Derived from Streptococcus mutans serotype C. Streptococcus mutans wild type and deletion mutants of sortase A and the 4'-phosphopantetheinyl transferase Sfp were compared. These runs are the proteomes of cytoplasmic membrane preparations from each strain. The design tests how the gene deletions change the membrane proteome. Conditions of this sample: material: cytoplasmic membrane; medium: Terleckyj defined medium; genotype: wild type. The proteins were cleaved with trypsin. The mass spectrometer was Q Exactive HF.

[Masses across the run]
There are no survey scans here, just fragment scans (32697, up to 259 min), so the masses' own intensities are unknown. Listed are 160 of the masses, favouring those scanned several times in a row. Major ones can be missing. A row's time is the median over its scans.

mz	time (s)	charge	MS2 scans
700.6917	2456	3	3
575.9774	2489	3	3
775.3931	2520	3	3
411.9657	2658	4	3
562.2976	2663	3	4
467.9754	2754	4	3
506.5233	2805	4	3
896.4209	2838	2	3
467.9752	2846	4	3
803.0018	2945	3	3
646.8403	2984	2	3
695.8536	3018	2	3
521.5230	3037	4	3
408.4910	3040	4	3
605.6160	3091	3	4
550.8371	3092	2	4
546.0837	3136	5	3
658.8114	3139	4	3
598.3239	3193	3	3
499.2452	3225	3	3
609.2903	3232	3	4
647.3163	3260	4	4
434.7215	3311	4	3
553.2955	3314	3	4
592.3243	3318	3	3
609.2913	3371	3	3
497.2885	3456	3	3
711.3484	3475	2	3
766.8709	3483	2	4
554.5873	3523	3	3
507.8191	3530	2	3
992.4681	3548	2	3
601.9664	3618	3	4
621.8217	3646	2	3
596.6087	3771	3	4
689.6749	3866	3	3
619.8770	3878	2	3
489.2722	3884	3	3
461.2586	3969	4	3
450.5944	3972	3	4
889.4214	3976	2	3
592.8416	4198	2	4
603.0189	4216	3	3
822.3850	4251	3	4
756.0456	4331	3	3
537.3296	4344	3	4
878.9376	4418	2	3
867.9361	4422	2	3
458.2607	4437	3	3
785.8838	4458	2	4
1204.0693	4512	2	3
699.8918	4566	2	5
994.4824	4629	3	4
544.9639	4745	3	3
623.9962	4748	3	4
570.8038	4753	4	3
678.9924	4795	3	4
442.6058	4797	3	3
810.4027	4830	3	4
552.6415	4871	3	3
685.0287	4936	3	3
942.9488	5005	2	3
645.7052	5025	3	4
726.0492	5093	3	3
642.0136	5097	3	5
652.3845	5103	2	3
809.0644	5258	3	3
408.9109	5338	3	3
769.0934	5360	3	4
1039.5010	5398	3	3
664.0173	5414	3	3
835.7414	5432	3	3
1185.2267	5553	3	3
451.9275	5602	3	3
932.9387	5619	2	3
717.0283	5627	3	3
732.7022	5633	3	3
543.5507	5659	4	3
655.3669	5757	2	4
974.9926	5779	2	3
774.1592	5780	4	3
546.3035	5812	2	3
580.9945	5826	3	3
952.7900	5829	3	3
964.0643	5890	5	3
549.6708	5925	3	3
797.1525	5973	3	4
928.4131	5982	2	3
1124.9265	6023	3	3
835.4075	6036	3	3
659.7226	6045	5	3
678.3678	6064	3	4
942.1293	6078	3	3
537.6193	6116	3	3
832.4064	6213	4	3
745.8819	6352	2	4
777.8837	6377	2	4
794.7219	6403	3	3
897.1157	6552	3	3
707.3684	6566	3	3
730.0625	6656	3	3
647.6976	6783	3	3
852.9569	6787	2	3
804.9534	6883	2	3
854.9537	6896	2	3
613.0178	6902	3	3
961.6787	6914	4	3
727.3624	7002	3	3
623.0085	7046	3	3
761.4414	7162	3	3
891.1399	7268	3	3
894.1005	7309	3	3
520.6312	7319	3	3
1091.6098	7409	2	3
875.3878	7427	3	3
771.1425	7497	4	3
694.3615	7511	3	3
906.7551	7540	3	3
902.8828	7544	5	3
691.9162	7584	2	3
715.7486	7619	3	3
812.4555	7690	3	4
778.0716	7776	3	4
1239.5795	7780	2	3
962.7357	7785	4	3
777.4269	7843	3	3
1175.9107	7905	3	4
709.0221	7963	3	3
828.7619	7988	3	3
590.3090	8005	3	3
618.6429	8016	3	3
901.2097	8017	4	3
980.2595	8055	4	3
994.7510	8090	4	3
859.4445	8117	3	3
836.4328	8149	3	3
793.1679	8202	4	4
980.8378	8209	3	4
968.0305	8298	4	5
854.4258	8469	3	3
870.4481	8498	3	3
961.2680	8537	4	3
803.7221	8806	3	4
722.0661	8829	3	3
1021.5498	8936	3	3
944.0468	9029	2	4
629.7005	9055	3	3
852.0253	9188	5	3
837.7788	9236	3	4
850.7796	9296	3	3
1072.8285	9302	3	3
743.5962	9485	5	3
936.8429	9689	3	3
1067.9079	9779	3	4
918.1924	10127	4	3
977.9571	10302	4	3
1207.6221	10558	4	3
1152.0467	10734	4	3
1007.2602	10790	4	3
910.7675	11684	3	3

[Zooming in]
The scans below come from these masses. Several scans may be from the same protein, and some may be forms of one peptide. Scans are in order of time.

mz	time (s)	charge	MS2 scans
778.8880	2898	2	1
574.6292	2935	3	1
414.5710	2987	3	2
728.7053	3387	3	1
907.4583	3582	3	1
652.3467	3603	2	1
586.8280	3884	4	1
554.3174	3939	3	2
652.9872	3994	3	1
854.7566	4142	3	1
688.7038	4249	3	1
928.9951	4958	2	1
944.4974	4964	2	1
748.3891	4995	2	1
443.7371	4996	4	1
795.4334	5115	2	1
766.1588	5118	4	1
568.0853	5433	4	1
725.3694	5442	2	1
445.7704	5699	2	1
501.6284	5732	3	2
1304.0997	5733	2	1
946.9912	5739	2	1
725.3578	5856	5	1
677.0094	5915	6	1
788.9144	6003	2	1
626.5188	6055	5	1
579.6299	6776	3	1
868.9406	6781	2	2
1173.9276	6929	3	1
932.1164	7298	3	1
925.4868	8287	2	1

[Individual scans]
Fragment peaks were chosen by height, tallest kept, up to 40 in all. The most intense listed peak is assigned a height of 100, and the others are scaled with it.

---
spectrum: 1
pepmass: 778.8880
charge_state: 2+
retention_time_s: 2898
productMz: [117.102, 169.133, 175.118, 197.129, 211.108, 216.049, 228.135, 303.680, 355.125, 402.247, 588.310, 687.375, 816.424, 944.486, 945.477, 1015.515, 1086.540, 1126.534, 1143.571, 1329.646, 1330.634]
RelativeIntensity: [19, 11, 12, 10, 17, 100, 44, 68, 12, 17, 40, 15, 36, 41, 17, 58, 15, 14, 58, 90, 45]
Fragment matches: 175.118 (y1 +R), 402.247 (y3 +NI), 588.310 (y5 +AD), 687.375 (y6 +V), 816.424 (y7 +E), 944.486 (y8 +Q), 1015.515 (y9 +A), 1086.540 (y10 +A), 1143.571 (y11 +G), 1329.646 (y13 +GE), 228.135 (b2 +VQ), 1126.534 (y11-NH3), 211.108 (b2-NH3)
Rank 1: VQGEGAAQEVADNIR
Confidence: very strong

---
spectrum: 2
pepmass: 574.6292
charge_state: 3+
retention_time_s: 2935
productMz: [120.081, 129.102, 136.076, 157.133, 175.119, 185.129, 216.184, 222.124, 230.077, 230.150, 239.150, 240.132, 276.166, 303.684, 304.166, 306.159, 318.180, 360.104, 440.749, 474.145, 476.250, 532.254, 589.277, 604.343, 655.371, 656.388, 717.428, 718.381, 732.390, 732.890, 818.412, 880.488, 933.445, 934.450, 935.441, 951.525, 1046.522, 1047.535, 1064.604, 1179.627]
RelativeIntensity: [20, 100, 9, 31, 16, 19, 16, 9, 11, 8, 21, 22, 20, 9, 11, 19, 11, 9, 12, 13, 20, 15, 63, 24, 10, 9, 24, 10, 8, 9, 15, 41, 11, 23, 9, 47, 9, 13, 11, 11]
Fragment matches: 175.119 (y1 +R), 276.166 (y2 +T), 476.250 (y4 +AE), 604.343 (y5 +K), 717.428 (y6 +I), 880.488 (y7 +Y), 440.749 (y7 2+), 951.525 (y8 +A), 1064.604 (y9 +I), 1179.627 (y10 +D), 185.129 (b2 +LA), 157.133 (a2), 360.104 (int. DED), 474.145 (int. NDED), 136.076 (imm. Y)
Rank 1: LANDEDIAYIKAETR
Confidence: very strong

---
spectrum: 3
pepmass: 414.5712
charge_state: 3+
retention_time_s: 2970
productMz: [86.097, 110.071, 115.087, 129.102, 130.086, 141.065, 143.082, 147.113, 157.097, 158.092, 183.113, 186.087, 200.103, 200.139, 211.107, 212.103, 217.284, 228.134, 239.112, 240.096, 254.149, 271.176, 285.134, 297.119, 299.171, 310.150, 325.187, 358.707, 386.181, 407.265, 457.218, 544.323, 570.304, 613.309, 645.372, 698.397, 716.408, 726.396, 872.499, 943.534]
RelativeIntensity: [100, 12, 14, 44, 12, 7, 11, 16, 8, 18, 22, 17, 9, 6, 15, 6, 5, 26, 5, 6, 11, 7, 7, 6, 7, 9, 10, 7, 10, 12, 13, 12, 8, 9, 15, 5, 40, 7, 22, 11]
Fragment matches: 147.113 (y1 +K), 407.265 (y3 +FI), 544.323 (y4 +H), 645.372 (y5 +T), 716.408 (y6 +A), 358.707 (y6 2+), 872.499 (y8 +GV), 943.534 (y9 +A), 228.134 (b2 +LN), 299.171 (b3 +A), 129.102 (y1-H2O), 130.086 (y1-NH3), 211.107 (b2-NH3), 200.139 (a2), 271.176 (a3), 115.087 (int. AA-CO), 143.082 (int. AA), 157.097 (int. GV), 158.092 (int. NA-CO), 186.087 (int. NA), 200.103 (int. AAG), 239.112 (int. TH), 285.134 (int. HF), 310.150 (int. ATH), 386.181 (int. THF), 457.218 (int. ATHF), 86.097 (imm. L/I), 110.071 (imm. H)
Rank 1: LNAAGVATHFIK
Confidence: very strong

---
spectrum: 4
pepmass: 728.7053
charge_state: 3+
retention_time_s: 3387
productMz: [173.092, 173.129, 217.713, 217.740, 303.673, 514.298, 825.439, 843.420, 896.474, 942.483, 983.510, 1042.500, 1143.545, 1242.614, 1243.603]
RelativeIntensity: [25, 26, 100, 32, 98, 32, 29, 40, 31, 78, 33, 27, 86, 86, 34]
Fragment matches: 825.439 (y7), 896.474 (y8 +A), 983.510 (y9 +S), 1143.545 (y10 +C[Carbamidomethyl]), 1242.614 (y11 +V), 843.420 (b9), 942.483 (b10 +V), 173.092 (int. TA)
Rank 1: KTAEAGLDGVVC[Carbamidomethyl]SAHEVEAIK
Confidence: strong

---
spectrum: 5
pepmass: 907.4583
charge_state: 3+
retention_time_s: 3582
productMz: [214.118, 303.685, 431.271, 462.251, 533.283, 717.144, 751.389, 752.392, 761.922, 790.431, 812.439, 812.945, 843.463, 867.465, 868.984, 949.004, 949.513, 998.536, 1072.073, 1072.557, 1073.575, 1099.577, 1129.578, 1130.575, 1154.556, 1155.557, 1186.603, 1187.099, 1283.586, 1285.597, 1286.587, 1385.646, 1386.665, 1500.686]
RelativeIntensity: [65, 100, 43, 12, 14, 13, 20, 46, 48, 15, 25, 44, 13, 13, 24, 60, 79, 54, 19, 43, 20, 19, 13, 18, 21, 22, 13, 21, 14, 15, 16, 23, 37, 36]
Fragment matches: 431.271 (y3 +QKR), 1099.577 (y11), 761.922 (y15 2+), 812.439 (y16 2+ +T), 868.984 (y17 2+ +L), 949.004 (y18 2+ +C[Carbamidomethyl]), 998.536 (y19 2+ +V), 1072.073 (y20 2+ +F), 1129.578 (y21 2+ +D), 1186.603 (y22 2+ +N), 812.945 (y16 2+ iso1), 949.513 (y18 2+ iso1), 1187.099 (y22 2+ iso1)
Rank 1: SATSNDFVC[Carbamidomethyl]LTPGIRPAGSAIGDQKR selected as M+2
Confidence: moderate
Other possibilities: SATSN[Deamidated]DFVC[Carbamidomethyl]LTPGIRPAGSAIGDQKR selected as M+1 (very weak)
The 1 Da shift has two readings: isotope or deamidation.

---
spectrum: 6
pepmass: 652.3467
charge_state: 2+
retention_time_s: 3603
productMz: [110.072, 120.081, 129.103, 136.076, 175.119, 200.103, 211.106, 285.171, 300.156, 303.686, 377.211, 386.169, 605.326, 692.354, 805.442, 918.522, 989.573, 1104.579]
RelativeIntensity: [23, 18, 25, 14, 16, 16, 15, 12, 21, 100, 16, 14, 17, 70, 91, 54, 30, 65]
Fragment matches: 175.119 (y1 +R), 377.211 (y3 +TT), 605.326 (y5 +LD), 692.354 (y6 +S), 805.442 (y7 +L), 918.522 (y8 +L), 989.573 (y9 +A), 1104.579 (y10 +D), 200.103 (b2 +AQ), 386.169 (b4 +DA), 300.156 (int. DAL)
Rank 1: AQDALLSLDTTR
Confidence: very strong

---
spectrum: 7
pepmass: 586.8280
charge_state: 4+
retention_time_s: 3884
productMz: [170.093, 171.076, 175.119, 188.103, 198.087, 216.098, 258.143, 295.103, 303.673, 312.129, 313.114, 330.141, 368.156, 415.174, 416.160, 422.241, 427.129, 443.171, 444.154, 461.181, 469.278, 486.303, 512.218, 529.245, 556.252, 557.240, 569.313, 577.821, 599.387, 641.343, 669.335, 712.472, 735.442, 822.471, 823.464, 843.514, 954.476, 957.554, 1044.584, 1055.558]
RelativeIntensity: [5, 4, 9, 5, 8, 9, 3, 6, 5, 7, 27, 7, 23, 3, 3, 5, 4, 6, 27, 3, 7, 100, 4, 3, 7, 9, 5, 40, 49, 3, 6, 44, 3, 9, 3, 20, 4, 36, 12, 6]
Fragment matches: 422.241 (y3 +FQK), 735.442 (y6 +SLI), 822.471 (y7 +S), 258.143 (b2 +KE), 641.343 (b12 2+)
Rank 1: KEQIAGKGQLNNQISSLIFQK
Confidence: strong

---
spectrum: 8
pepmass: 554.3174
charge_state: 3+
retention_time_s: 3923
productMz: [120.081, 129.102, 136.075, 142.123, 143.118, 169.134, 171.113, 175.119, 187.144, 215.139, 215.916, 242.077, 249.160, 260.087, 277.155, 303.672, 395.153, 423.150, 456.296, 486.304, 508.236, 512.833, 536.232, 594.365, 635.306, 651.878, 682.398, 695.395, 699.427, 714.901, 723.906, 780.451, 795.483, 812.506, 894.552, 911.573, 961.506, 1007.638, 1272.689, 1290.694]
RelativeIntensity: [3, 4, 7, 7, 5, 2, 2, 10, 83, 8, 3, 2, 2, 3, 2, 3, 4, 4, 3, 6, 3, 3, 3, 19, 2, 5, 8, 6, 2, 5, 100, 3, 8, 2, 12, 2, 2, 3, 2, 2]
Fragment matches: 175.119 (y1 +R), 486.304 (y4 +PIT), 699.427 (y6 +GR), 812.506 (y7 +L), 911.573 (y8 +V), 456.296 (y8 2+), 512.833 (y9 2+ +I), 594.365 (y10 2+ +Y), 651.878 (y11 2+ +D), 695.395 (y12 2+ +S), 723.906 (y13 2+ +G), 780.451 (y14 2+ +I), 215.139 (b2 +TI), 1272.689 (b12), 682.398 (y6-NH3), 795.483 (y7-NH3), 894.552 (y8-NH3), 1007.638 (y9-NH3), 714.901 (y13-H2O 2+), 187.144 (a2), 143.118 (int. IG-CO), 171.113 (int. IG), 242.077 (int. GSD-H2O), 249.160 (int. YI-CO), 260.087 (int. GSD), 277.155 (int. YI), 423.150 (int. GSDY), 136.075 (imm. Y)
Rank 1: TIGSDYIVLGRPITR
Confidence: very strong

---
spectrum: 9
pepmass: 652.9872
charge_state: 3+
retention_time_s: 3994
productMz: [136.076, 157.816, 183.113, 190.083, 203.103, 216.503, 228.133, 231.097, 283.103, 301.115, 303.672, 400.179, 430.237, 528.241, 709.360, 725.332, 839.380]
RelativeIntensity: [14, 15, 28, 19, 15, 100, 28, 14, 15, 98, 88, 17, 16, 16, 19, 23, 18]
Fragment matches: 430.237 (y7 2+), 301.115 (b3 +DGQ), 400.179 (b4 +V), 528.241 (b5 +Q), 228.133 (y2-H2O), 283.103 (b3-H2O)
Rank 1: DGQVQVEVENVKQEENI
Confidence: strong

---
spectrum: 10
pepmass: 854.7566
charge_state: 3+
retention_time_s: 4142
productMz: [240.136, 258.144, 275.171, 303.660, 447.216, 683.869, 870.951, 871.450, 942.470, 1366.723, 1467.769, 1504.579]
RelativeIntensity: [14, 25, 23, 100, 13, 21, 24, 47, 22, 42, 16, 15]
Fragment matches: 275.171 (y2 +QK), 447.216 (y4 +GD), 1366.723 (y14), 683.869 (y14 2+), 1467.769 (y15 +T), 870.951 (y17 2+ +C[Carbamidomethyl]L), 258.144 (y2-NH3), 871.450 (y17 2+ iso1)
Rank 1: SATSNDFVC[Carbamidomethyl]LTPGIRPAGSAIGDQK
Confidence: weak

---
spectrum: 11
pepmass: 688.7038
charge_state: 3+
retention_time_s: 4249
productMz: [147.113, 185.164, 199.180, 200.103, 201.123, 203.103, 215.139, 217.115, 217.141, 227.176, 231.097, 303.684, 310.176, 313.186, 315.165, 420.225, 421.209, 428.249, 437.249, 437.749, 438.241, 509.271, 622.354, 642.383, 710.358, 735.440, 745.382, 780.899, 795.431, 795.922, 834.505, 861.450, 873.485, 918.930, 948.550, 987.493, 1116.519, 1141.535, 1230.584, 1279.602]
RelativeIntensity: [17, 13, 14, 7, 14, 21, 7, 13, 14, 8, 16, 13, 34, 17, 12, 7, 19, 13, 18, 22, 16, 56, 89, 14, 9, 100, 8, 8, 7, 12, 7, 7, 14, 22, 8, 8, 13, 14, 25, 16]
Fragment matches: 147.113 (y1 +K), 310.176 (y2 +Y), 509.271 (y4 +AQ), 622.354 (y5 +I), 735.440 (y6 +I), 834.505 (y7 +V), 948.550 (y8 +N), 315.165 (b3 +AKD), 428.249 (b4 +I), 642.383 (b6 +LT), 987.493 (b9 +TED), 1230.584 (b11 +EN), 420.225 (y3-H2O), 421.209 (y3-NH3), 199.180 (int. IL-CO), 200.103 (int. AQ), 203.103 (int. TT), 215.139 (int. LT), 227.176 (int. IL), 231.097 (int. TE), 313.186 (int. IAQ)
Rank 1: AKDILTTEDENVIIAQYK
Confidence: strong

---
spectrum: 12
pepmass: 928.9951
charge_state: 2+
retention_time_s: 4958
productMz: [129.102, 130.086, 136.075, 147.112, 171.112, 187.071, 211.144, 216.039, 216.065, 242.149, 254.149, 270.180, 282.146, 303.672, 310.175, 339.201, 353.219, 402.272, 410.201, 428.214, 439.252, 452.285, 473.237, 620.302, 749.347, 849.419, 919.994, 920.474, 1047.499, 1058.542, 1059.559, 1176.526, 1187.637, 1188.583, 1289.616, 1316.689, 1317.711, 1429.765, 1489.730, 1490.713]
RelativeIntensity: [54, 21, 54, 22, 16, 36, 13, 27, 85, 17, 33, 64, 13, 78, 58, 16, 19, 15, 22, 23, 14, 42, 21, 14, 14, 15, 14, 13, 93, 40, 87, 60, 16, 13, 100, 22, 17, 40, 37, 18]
Fragment matches: 147.112 (y1 +K), 310.175 (y2 +Y), 473.237 (y3 +Y), 620.302 (y4 +F), 749.347 (y5 +E), 1058.542 (y8 +PIV), 187.071 (b2 +EG), 428.214 (b4 +IQ), 129.102 (y1-H2O), 130.086 (y1-NH3), 282.146 (b3-H2O), 410.201 (b4-H2O), 919.994 (precursor-NH3 2+), 439.252 (int. PIVE), 136.075 (imm. Y)
Rank 1: EGIQLEKPIVEFYYK selected as M+1
Confidence: very strong

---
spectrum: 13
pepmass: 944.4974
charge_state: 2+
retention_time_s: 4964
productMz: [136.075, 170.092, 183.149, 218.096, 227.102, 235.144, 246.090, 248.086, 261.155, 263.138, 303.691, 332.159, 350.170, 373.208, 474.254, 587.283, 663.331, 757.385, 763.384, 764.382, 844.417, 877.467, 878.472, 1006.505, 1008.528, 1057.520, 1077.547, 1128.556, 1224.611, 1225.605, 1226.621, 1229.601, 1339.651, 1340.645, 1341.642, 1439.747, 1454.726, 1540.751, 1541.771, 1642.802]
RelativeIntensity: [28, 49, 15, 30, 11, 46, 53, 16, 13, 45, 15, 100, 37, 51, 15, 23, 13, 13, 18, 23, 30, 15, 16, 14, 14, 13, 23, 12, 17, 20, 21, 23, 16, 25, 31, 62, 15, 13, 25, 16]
Fragment matches: 261.155 (y2 +NK), 587.283 (y4 +YY), 757.385 (y6 +GI), 844.417 (y7 +S), 1057.520 (y9 +NV), 1128.556 (y10 +A), 1229.601 (y11 +T), 1439.747 (y13 +PL), 263.138 (b2 +VY), 350.170 (b3 +S), 332.159 (b3-H2O), 235.144 (a2), 136.075 (imm. Y)
Rank 1: VYSVPLTANVSGIYYNK
Confidence: very strong

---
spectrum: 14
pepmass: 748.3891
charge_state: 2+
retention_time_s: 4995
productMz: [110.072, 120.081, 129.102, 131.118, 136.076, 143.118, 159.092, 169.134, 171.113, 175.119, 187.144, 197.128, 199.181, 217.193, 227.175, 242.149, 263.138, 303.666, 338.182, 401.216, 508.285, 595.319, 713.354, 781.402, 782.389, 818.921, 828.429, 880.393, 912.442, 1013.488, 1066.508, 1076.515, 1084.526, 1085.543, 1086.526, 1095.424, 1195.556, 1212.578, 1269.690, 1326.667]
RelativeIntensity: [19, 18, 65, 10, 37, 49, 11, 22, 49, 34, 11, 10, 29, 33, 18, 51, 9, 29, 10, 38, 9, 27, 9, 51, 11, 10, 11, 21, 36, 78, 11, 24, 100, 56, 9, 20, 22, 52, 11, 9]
Fragment matches: 175.119 (y1 +R), 338.182 (y2 +Y), 508.285 (y4 +GI), 595.319 (y5 +S), 781.402 (y6 +W), 912.442 (y7 +M), 1013.488 (y8 +T), 1084.526 (y9 +A), 1212.578 (y10 +Q), 171.113 (b2 +AV), 1066.508 (y9-H2O), 1195.556 (y10-NH3), 143.118 (a2), 242.149 (int. IQ), 136.076 (imm. Y), 159.092 (imm. W)
Rank 1: AVIQATMWSGIYR
Confidence: very strong

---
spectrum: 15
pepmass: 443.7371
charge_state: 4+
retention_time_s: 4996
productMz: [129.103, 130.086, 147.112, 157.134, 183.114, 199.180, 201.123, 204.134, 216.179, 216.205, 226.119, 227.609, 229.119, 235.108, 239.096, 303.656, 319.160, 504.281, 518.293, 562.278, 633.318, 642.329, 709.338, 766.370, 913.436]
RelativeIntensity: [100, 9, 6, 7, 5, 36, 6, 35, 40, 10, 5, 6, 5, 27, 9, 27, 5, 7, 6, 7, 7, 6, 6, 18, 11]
Fragment matches: 147.112 (y1 +K), 204.134 (y2 +G), 319.160 (y3 +D), 562.278 (y5 +DK), 709.338 (y6 +F), 766.370 (y7 +G), 913.436 (y8 +F), 642.329 (y11 2+ +KLE), 129.103 (y1-H2O), 130.086 (y1-NH3), 633.318 (y11-H2O 2+), 199.180 (a2), 504.281 (int. IDFK), 518.293 (int. FKLE)
Rank 1: LIDFKLEFGFDKDGK
Confidence: very strong

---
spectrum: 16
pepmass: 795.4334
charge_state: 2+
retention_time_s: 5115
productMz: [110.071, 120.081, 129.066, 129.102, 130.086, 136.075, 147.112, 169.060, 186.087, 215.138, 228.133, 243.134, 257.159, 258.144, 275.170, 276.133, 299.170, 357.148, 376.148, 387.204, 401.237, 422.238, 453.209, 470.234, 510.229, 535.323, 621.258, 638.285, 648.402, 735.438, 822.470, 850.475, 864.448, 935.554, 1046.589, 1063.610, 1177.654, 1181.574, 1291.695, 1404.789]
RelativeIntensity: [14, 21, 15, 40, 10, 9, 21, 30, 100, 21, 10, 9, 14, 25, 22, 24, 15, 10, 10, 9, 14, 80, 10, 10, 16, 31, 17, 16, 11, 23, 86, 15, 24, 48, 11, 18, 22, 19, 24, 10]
Relative to scan 7, this peptide measures about 754.43 Da lighter. The peaks in common include that scan's y3, y6 and y7.
Fragment matches: 147.112 (y1 +K), 275.170 (y2 +Q), 422.238 (y3 +F), 535.323 (y4 +I), 648.402 (y5 +L), 735.438 (y6 +S), 822.470 (y7 +S), 935.554 (y8 +I), 1063.610 (y9 +Q), 1177.654 (y10 +N), 1291.695 (y11 +N), 1404.789 (y12 +L), 186.087 (b2 +GQ), 299.170 (b3 +L), 129.102 (y1-H2O), 130.086 (y1-NH3), 257.159 (y2-H2O), 258.144 (y2-NH3), 1046.589 (y9-NH3), 169.060 (b2-NH3), 510.229 (b5-NH3), 638.285 (b6-NH3), 228.133 (int. LN), 276.133 (int. FQ), 357.148 (int. NNQ), 401.237 (int. ISSL), 470.234 (int. QLNN), 120.081 (imm. F)
Rank 1: GQLNNQISSLIFQK
Confidence: very strong

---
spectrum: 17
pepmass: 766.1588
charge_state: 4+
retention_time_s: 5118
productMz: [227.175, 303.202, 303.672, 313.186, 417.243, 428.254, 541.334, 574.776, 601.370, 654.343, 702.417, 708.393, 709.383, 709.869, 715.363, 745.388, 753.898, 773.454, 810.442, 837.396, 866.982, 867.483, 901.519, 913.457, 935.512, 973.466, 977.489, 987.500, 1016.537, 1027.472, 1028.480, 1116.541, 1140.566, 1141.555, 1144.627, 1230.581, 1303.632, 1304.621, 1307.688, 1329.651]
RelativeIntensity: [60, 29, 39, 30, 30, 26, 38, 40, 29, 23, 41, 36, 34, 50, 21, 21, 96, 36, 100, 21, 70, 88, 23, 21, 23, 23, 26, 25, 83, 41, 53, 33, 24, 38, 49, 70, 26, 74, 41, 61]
Relative to scan 11, this peptide measures about 997.52 Da heavier. Recurring here: scan 11's b4, b9 and b11. Moved by the same mass: that scan's y1 to 1144.627 (y11 here), y2 to 1307.688 (y12 here).
Fragment matches: 303.202 (y3 +GVK), 417.243 (y4 +N), 601.370 (y6 +AL), 702.417 (y7 +T), 773.454 (y8 +A), 901.519 (y9 +Q), 1016.537 (y10 +D), 1144.627 (y11 +K), 1307.688 (y12 +Y), 654.343 (y12 2+), 753.898 (y14 2+ +AQ), 810.442 (y15 2+ +I), 866.982 (y16 2+ +I), 428.254 (b4), 541.334 (b5 +L), 987.500 (b9), 1116.541 (b10 +E), 1230.581 (b11 +N), 1329.651 (b12 +V), 709.383 (y13-H2O 2+), 709.869 (y13-NH3 2+), 745.388 (y14-NH3 2+), 313.186 (b6-NH3 2+), 227.175 (int. IL), 867.483 (y16 2+ iso1)
Rank 1: AKDILTTEDENVIIAQYKDQATALNGVK
Confidence: very strong

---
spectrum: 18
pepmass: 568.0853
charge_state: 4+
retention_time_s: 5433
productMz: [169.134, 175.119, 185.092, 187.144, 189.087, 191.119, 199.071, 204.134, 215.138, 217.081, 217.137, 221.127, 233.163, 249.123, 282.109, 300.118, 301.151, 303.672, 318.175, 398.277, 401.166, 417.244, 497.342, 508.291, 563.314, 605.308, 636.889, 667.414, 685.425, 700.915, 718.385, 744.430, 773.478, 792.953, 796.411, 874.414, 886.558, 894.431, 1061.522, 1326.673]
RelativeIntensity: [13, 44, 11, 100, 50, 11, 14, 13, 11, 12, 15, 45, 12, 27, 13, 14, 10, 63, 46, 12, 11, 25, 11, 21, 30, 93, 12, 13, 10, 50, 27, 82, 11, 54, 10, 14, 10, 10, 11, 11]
Fragment matches: 175.119 (y1 +R), 563.314 (y5), 636.889 (y11 2+), 700.915 (y13 2+ +GA), 744.430 (y14 2+ +S), 792.953 (y15 2+ +P), 398.277 (b4), 497.342 (b5 +V), 685.425 (b7 +TS), 667.414 (b7-H2O)
Rank 1: KIGVVTSPSGAVIRDIITTVSR
Confidence: strong

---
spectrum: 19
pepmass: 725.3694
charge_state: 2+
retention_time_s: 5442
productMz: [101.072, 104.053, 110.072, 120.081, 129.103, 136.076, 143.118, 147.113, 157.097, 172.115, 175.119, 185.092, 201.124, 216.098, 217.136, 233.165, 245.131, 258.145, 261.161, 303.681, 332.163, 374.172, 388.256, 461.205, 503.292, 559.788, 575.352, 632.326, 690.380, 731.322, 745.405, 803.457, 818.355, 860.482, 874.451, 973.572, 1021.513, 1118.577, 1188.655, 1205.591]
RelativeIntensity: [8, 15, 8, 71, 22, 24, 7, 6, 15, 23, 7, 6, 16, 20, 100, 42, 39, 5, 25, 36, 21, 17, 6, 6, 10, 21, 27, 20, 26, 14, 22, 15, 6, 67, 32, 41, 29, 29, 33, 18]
Fragment matches: 147.113 (y1 +K), 388.256 (y3 +LQ), 632.326 (y5 +ED), 745.405 (y6 +L), 874.451 (y7 +E), 1021.513 (y8 +F), 1118.577 (y9 +P), 559.788 (y9 2+), 1205.591 (y10 +S), 245.131 (b2 +ML), 332.163 (b3 +S), 129.103 (y1-H2O), 258.145 (y2-NH3), 217.136 (a2), 157.097 (int. SP-CO), 185.092 (int. SP), 201.124 (int. LS), 374.172 (int. PFE), 461.205 (int. SPFE), 731.322 (int. PFELED), 101.072 (imm. Q), 104.053 (imm. M), 120.081 (imm. F)
Rank 1: MLSPFELEDLQK
Confidence: very strong
Probably co-isolated: FLSQLGIDSLTVR, charge 2, m/z 724.91; its peaks: 175.119 (y1), 261.161 (b2), 575.352 (y5), 690.380 (y6), 803.457 (y7), 860.482 (y8), 973.572 (y9), 1188.655 (y11)

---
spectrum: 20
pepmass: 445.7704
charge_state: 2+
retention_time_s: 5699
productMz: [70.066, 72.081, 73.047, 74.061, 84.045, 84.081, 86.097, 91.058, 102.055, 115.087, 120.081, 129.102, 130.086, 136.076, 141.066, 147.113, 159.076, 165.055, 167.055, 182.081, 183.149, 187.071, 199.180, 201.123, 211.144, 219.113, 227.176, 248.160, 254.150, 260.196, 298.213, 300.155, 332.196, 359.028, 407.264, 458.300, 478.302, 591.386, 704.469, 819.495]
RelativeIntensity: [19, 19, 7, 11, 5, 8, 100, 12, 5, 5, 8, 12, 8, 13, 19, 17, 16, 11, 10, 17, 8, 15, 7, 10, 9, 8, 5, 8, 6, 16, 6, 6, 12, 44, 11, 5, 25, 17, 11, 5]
Fragment matches: 147.113 (y1 +K), 260.196 (y2 +L), 407.264 (y3 +F), 478.302 (y4 +A), 591.386 (y5 +L), 704.469 (y6 +L), 819.495 (y7 +D), 187.071 (b2 +AD), 300.155 (b3 +L), 129.102 (y1-H2O), 130.086 (y1-NH3), 159.076 (a2), 199.180 (int. LL-CO), 219.113 (int. AF), 227.176 (int. LL), 298.213 (int. LLA), 332.196 (int. LAF), 84.081 (imm. K-NH3), 86.097 (imm. L/I), 120.081 (imm. F)
Rank 1: ADLLAFLK
Confidence: very strong

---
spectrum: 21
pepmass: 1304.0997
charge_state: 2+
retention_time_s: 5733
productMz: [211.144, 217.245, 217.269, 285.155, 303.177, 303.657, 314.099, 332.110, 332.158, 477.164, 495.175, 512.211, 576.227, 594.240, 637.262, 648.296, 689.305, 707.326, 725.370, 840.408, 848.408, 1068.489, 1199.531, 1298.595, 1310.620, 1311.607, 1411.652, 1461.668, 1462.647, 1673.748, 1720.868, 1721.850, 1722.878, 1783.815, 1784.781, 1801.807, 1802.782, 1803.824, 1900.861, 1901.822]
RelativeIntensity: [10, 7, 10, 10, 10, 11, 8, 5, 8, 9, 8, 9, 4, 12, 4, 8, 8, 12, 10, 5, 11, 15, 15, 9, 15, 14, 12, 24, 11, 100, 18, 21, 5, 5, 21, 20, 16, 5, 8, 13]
Fragment matches: 303.177 (y2 +QR), 648.296 (y5 +SEE), 848.408 (y7 +SL), 1068.489 (y9 +GY), 1199.531 (y10 +M), 1298.595 (y11 +V), 1461.668 (y12 +Y), 1673.748 (y14 +PD), 1801.807 (y15 +Q), 1900.861 (y16 +V), 707.326 (b6), 1783.815 (y15-H2O), 1784.781 (y15-NH3), 689.305 (b6-H2O), 314.099 (int. DES-H2O), 332.110 (int. DES), 495.175 (int. DESY)
Rank 1: VIDESYVQPDYVMGYSLSEEQR
Confidence: strong

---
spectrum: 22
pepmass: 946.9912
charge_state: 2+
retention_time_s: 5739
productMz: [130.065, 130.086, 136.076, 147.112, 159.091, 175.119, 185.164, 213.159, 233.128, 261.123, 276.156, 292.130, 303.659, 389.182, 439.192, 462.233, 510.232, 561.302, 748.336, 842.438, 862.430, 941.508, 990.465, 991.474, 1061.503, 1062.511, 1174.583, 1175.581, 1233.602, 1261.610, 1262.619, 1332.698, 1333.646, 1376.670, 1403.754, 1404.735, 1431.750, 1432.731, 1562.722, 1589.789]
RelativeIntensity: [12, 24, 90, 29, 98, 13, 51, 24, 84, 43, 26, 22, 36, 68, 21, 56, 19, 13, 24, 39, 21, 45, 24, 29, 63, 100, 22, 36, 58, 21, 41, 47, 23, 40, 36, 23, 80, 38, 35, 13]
Fragment matches: 147.112 (y1 +K), 276.156 (y2 +E), 462.233 (y3 +W), 561.302 (y4 +V), 842.438 (b8), 941.508 (b9 +V), 1233.602 (b11 +YE), 1332.698 (b12 +V), 1431.750 (b13 +V), 130.086 (y1-NH3), 1403.754 (a13), 136.076 (imm. Y), 159.091 (imm. W)
Rank 1: RGLGELTDVYEVVWEK
Confidence: strong

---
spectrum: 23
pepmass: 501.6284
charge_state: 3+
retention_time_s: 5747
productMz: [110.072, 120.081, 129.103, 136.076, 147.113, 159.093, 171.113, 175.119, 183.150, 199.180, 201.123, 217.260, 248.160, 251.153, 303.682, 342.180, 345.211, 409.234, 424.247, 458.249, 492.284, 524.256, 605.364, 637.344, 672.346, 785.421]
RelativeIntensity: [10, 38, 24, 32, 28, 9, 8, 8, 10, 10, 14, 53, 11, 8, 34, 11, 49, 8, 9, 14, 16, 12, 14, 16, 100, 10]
Fragment matches: 147.113 (y1 +K), 248.160 (y2 +T), 345.211 (y3 +P), 492.284 (y4 +F), 605.364 (y5 +L), 458.249 (b4), 672.346 (b6 +VD), 785.421 (b7 +I), 129.103 (y1-H2O), 120.081 (imm. F)
Rank 1: RFPGVDILLFPTK
Confidence: very strong

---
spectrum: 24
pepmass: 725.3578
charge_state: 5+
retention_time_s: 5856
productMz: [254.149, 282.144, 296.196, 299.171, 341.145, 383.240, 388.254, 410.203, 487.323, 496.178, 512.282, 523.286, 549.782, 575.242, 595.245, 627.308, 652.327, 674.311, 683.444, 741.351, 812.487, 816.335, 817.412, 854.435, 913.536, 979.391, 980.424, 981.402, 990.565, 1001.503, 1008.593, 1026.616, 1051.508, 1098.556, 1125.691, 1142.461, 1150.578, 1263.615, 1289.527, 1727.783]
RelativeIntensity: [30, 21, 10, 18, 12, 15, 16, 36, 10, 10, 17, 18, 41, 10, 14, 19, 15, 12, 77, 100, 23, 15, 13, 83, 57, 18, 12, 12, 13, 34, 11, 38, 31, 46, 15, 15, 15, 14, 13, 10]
Fragment matches: 383.240 (y3 +HVK), 512.282 (y4 +E), 627.308 (y5 +D), 741.351 (y6 +N), 854.435 (y7 +I), 1001.503 (y8 +F), 1098.556 (y9 +P), 549.782 (y9 2+), 282.144 (b3-H2O), 410.203 (b4-H2O), 523.286 (b5-H2O), 652.327 (b6-H2O), 990.565 (b9-H2O), 299.171 (int. GIQ), 496.178 (int. NDEH)
Rank 1: EGIQLEKPIVEFYYKNDDLDDPFINDEHVK
Confidence: weak
Probably co-isolated: IVYTPNEYAVLTEPVVLQK, charge 3, m/z 726.07; its peaks: 388.254 (y3), 487.323 (y4), 683.444 (y6), 812.487 (y7), 817.412 (b7), 913.536 (y8), 1026.616 (y9), 1051.508 (b9), 1125.691 (y10), 1150.578 (b10)

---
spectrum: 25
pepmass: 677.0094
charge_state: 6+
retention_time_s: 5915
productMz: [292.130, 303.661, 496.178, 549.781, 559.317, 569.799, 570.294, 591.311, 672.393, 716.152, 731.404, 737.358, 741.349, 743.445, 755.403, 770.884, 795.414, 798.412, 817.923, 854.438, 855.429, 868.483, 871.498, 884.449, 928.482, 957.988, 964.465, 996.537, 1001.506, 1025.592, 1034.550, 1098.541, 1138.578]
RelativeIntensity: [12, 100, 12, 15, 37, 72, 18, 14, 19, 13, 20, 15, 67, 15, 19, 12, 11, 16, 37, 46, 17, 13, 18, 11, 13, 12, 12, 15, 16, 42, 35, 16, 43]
Fragment matches: 741.349 (y6), 854.438 (y7 +I), 1001.506 (y8 +F), 1098.541 (y9 +P), 549.781 (y9 2+), 731.404 (b7), 496.178 (int. NDEH)
Rank 1: FGVKEGIQLEKPIVEFYYKNDDLDDPFINDEHVK selected as M+3
Confidence: weak

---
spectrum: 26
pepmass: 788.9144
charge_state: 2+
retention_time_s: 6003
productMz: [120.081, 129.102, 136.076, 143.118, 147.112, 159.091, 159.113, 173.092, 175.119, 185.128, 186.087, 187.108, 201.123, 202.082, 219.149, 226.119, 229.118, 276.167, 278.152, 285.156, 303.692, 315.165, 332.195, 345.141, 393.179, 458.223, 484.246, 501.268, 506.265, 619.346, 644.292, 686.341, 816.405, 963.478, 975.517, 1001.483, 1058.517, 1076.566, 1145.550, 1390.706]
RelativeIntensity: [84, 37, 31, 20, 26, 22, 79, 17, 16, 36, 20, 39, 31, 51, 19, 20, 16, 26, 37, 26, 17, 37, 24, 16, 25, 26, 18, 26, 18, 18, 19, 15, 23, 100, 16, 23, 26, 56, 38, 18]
Fragment matches: 147.112 (y1 +K), 278.152 (y2 +M), 393.179 (y3 +D), 506.265 (y4 +L), 619.346 (y5 +L), 963.478 (y8 +SQE), 1076.566 (y9 +I), 1390.706 (y12 +SNL), 187.108 (b2 +SV), 501.268 (b5 +SNL), 129.102 (y1-H2O), 484.246 (b5-NH3), 159.113 (a2), 315.165 (int. SNL), 345.141 (int. SQE), 458.223 (int. ISQE)
Rank 1: SVSNLISQELLDMK
Confidence: very strong

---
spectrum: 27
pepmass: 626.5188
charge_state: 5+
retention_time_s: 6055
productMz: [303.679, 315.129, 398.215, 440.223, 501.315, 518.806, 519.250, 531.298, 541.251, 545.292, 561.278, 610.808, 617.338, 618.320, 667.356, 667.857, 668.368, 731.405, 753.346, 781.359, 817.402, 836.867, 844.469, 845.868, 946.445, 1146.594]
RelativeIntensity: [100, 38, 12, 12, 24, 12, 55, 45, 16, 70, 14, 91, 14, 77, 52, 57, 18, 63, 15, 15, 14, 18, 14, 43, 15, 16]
Fragment matches: 398.215 (y4), 561.278 (y5 +Y), 817.402 (y7 +QQ), 946.445 (y8 +E), 440.223 (b8 2+), 545.292 (b10 2+ +PL), 610.808 (b11 2+ +M), 667.356 (b12 2+ +L), 667.857 (b12 2+ iso1)
Rank 1: GVSHDLRNPLMLISGYTSQLEQQYGHGK
Confidence: strong

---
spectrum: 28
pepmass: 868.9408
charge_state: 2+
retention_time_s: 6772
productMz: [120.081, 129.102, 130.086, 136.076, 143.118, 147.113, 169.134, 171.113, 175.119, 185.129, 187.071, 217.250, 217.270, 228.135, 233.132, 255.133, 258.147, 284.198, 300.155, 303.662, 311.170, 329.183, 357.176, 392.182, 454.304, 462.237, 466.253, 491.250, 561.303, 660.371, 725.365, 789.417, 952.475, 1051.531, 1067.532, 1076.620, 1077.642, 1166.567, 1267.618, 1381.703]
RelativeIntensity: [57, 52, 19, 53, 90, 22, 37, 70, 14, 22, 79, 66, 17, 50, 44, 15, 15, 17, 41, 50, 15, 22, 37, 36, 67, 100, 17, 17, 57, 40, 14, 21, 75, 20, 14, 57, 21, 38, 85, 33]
Relative to scan 22, this peptide measures about 156.10 Da lighter. The peaks in common include that scan's y1, y3 and y4.
Fragment matches: 147.113 (y1 +K), 462.237 (y3 +WE), 561.303 (y4 +V), 660.371 (y5 +V), 789.417 (y6 +E), 952.475 (y7 +Y), 1051.531 (y8 +V), 1166.567 (y9 +D), 1267.618 (y10 +T), 171.113 (b2 +GL), 228.135 (b3 +G), 357.176 (b4 +E), 129.102 (y1-H2O), 130.086 (y1-NH3), 258.147 (y2-H2O), 143.118 (a2), 329.183 (a4), 187.071 (int. GE), 300.155 (int. LGE), 392.182 (int. VYE), 491.250 (int. VYEV), 136.076 (imm. Y)
Rank 1: GLGELTDVYEVVWEK
Confidence: very strong

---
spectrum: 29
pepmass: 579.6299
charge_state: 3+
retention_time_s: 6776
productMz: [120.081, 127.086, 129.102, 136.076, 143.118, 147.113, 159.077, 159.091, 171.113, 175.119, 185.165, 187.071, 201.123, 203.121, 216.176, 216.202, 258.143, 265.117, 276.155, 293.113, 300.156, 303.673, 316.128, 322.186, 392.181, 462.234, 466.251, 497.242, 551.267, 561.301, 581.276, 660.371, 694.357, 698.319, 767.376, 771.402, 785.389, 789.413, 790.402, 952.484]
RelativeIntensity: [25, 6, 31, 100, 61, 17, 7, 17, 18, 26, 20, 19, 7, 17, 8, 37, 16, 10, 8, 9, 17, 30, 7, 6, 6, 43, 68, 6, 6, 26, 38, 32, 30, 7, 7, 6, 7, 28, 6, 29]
The same neutral mass as scan 28, at another charge and at about the same time. Recurring here: scan 28's b2, y1, y3, y4, y5, y6 and y7.
Fragment matches: 147.113 (y1 +K), 276.155 (y2 +E), 462.234 (y3 +W), 561.301 (y4 +V), 660.371 (y5 +V), 789.413 (y6 +E), 952.484 (y7 +Y), 171.113 (b2 +GL), 129.102 (y1-H2O), 258.143 (y2-H2O), 771.402 (y6-H2O), 143.118 (a2), 159.077 (int. GE-CO), 187.071 (int. GE), 265.117 (int. YE-CO), 293.113 (int. YE), 300.156 (int. LGE), 316.128 (int. WE), 392.181 (int. VYE), 136.076 (imm. Y), 159.091 (imm. W)
Rank 1: GLGELTDVYEVVWEK
Confidence: very strong

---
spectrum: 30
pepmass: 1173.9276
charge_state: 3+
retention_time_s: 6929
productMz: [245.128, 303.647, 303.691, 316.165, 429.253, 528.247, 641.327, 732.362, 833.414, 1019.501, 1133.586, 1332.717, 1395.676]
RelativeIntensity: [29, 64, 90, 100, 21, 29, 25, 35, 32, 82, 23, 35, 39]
Fragment matches: 732.362 (y8), 833.414 (y9 +T), 1019.501 (y11 +SV), 1332.717 (y14 +SLI), 528.247 (b5-H2O), 641.327 (b6-H2O), 316.165 (int. PFA), 429.253 (int. PFAL)
Rank 1: ETPFALAGTEGWTLNGYHQLSLISVTGSANAANK selected as M+1
Confidence: very weak
Other possibilities: ETPFALAGTEGWTLN[Deamidated]GYHQLSLISVTGSANAANK (very weak)
The 1 Da shift has two readings: isotope or deamidation.

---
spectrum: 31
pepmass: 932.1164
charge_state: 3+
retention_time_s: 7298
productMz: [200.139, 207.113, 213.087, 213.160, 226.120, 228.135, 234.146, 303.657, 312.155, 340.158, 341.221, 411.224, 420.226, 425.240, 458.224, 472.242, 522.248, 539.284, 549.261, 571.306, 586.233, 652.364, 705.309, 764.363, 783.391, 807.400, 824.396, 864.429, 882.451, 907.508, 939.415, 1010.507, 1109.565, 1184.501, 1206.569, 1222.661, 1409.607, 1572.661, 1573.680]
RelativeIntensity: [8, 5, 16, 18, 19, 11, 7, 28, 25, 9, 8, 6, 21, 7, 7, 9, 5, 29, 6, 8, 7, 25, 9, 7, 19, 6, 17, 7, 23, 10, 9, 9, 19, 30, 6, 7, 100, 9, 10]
Fragment matches: 234.146 (y2 +SK), 420.226 (y3 +W), 549.261 (y4 +E), 824.396 (y6 +FQ), 939.415 (y7 +D), 1184.501 (y9 +NM), 1409.607 (y11 +PQ), 705.309 (y11 2+), 1572.661 (y12 +Y), 213.160 (b2 +VL), 472.242 (b5 +SGD), 571.306 (b6 +V), 783.391 (b8 +PD), 882.451 (b9 +V), 1109.565 (b11 +IN), 1222.661 (b12 +I), 864.429 (b9-H2O), 200.139 (int. IN-CO), 213.087 (int. PD), 226.120 (int. PQ), 228.135 (int. IN), 312.155 (int. DVP), 340.158 (int. PQN), 411.224 (int. VPDV), 425.240 (int. PDVI), 539.284 (int. PDVIN), 652.364 (int. PDVINI)
Rank 1: VLSGDVPDVINIYPQNMDFQEWSK
Confidence: very strong

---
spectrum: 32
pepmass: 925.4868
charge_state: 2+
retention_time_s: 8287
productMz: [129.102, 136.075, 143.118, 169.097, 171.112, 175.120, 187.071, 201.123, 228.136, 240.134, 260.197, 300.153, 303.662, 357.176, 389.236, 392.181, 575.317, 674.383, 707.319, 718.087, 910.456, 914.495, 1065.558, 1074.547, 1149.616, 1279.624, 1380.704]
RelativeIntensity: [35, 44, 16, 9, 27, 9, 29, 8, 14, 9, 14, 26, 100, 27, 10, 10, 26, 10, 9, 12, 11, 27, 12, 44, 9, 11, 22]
Relative to scan 29, the neutral mass is about 113.09 Da heavier. The peaks in common include that scan's b2. Moved by the same mass: that scan's y1 to 260.197 (y2 here), y2 to 389.236 (y3 here), y3 to 575.317 (y4 here), y4 to 674.383 (y5 here), y7 to 1065.558 (y8 here).
Fragment matches: 260.197 (y2 +KL), 389.236 (y3 +E), 575.317 (y4 +W), 674.383 (y5 +V), 1065.558 (y8 +YEV), 1380.704 (y11 +TDV), 171.112 (b2 +GL), 228.136 (b3 +G), 357.176 (b4 +E), 143.118 (a2), 300.153 (int. LGE), 392.181 (int. VYE), 136.075 (imm. Y)
Rank 1: GLGELTDVYEVVWEKL
Confidence: very strong

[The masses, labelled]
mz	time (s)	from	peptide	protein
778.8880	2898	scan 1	VQGEGAAQEVADNIR	xseA
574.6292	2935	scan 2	LANDEDIAYIKAETR	purC
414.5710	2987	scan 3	LNAAGVATHFIK	purC
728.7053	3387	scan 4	KTAEAGLDGVVC[Carbamidomethyl]SAHEVEAIK	pyrF
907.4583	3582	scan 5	SATSNDFVC[Carbamidomethyl]LTPGIRPAGSAIGDQKR selected as M+2 (uncertain)	pyrF
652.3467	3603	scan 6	AQDALLSLDTTR	xseA
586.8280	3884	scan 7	KEQIAGKGQLNNQISSLIFQK	purC
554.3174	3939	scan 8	TIGSDYIVLGRPITR	pyrF
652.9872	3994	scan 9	DGQVQVEVENVKQEENI	xseA
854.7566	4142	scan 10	SATSNDFVC[Carbamidomethyl]LTPGIRPAGSAIGDQK (uncertain)	pyrF, if the peptide is right
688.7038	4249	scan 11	AKDILTTEDENVIIAQYK	purC
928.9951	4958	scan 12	EGIQLEKPIVEFYYK selected as M+1	purC
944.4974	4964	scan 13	VYSVPLTANVSGIYYNK	msmE
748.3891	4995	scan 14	AVIQATMWSGIYR	xseA
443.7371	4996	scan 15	LIDFKLEFGFDKDGK	purC
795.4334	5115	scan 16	GQLNNQISSLIFQK	purC
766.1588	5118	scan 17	AKDILTTEDENVIIAQYKDQATALNGVK	purC
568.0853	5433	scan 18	KIGVVTSPSGAVIRDIITTVSR	xseA
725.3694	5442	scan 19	MLSPFELEDLQK	ORF2
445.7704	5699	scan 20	ADLLAFLK	xseA
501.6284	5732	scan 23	RFPGVDILLFPTK	xseA
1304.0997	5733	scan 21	VIDESYVQPDYVMGYSLSEEQR	DUF1002 domain-containing protein (A0A0E4G1E9)
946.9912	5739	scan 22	RGLGELTDVYEVVWEK	purC
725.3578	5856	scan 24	EGIQLEKPIVEFYYKNDDLDDPFINDEHVK (uncertain)	purC, if the peptide is right
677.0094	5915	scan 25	FGVKEGIQLEKPIVEFYYKNDDLDDPFINDEHVK selected as M+3 (uncertain)	purC, if the peptide is right
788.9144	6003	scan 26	SVSNLISQELLDMK	ORF2
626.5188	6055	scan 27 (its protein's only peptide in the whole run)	GVSHDLRNPLMLISGYTSQLEQQYGHGK	histidine kinase (A0AAX1K4J7) (rests on one peptide)
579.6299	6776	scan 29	GLGELTDVYEVVWEK	purC
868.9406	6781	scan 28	GLGELTDVYEVVWEK	purC
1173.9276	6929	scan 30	ETPFALAGTEGWTLNGYHQLSLISVTGSANAANK selected as M+1 (only a guess)	msmE, if the peptide is right
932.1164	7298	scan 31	VLSGDVPDVINIYPQNMDFQEWSK	msmE
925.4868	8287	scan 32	GLGELTDVYEVVWEKL	purC

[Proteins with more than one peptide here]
- Scans 1, 6, 9, 14, 18, 20 and 23: 7 peptides of Exodeoxyribonuclease 7 large subunit (xseA, Q8DVB5). These scans cover residues 52-64, 137-186, 265-272, 386-397 and 431-447 of its 447 residues.
- Scans 2, 3, 7, 11, 12, 15, 16, 17, 22, 28, 29 and 32: 11 peptides of Phosphoribosylaminoimidazole-succinocarboxamide synthase (purC, Q8DWL6). These scans cover residues 11-71, 108-122, 141-155, 172-186 and 215-231 of its 235 residues. Scans 24 and 25 may belong here too.
- Scans 4, 5 and 8: 3 peptides of Orotidine 5'-phosphate decarboxylase (pyrF, Q8DTV1). These scans cover residues 144-190 and 199-213 of its 230 residues. Scan 10 may belong here too.
- Scans 13 and 31: 2 peptides of Multiple sugar-binding protein (msmE, Q00749). These scans cover residues 83-106 and 136-152 of its 420 residues. Scan 30 may belong here too.
- Scans 19 and 26: 2 peptides of ORF2 protein (ORF2, P95775). These scans cover residues 68-81 and 138-149 of its 231 residues.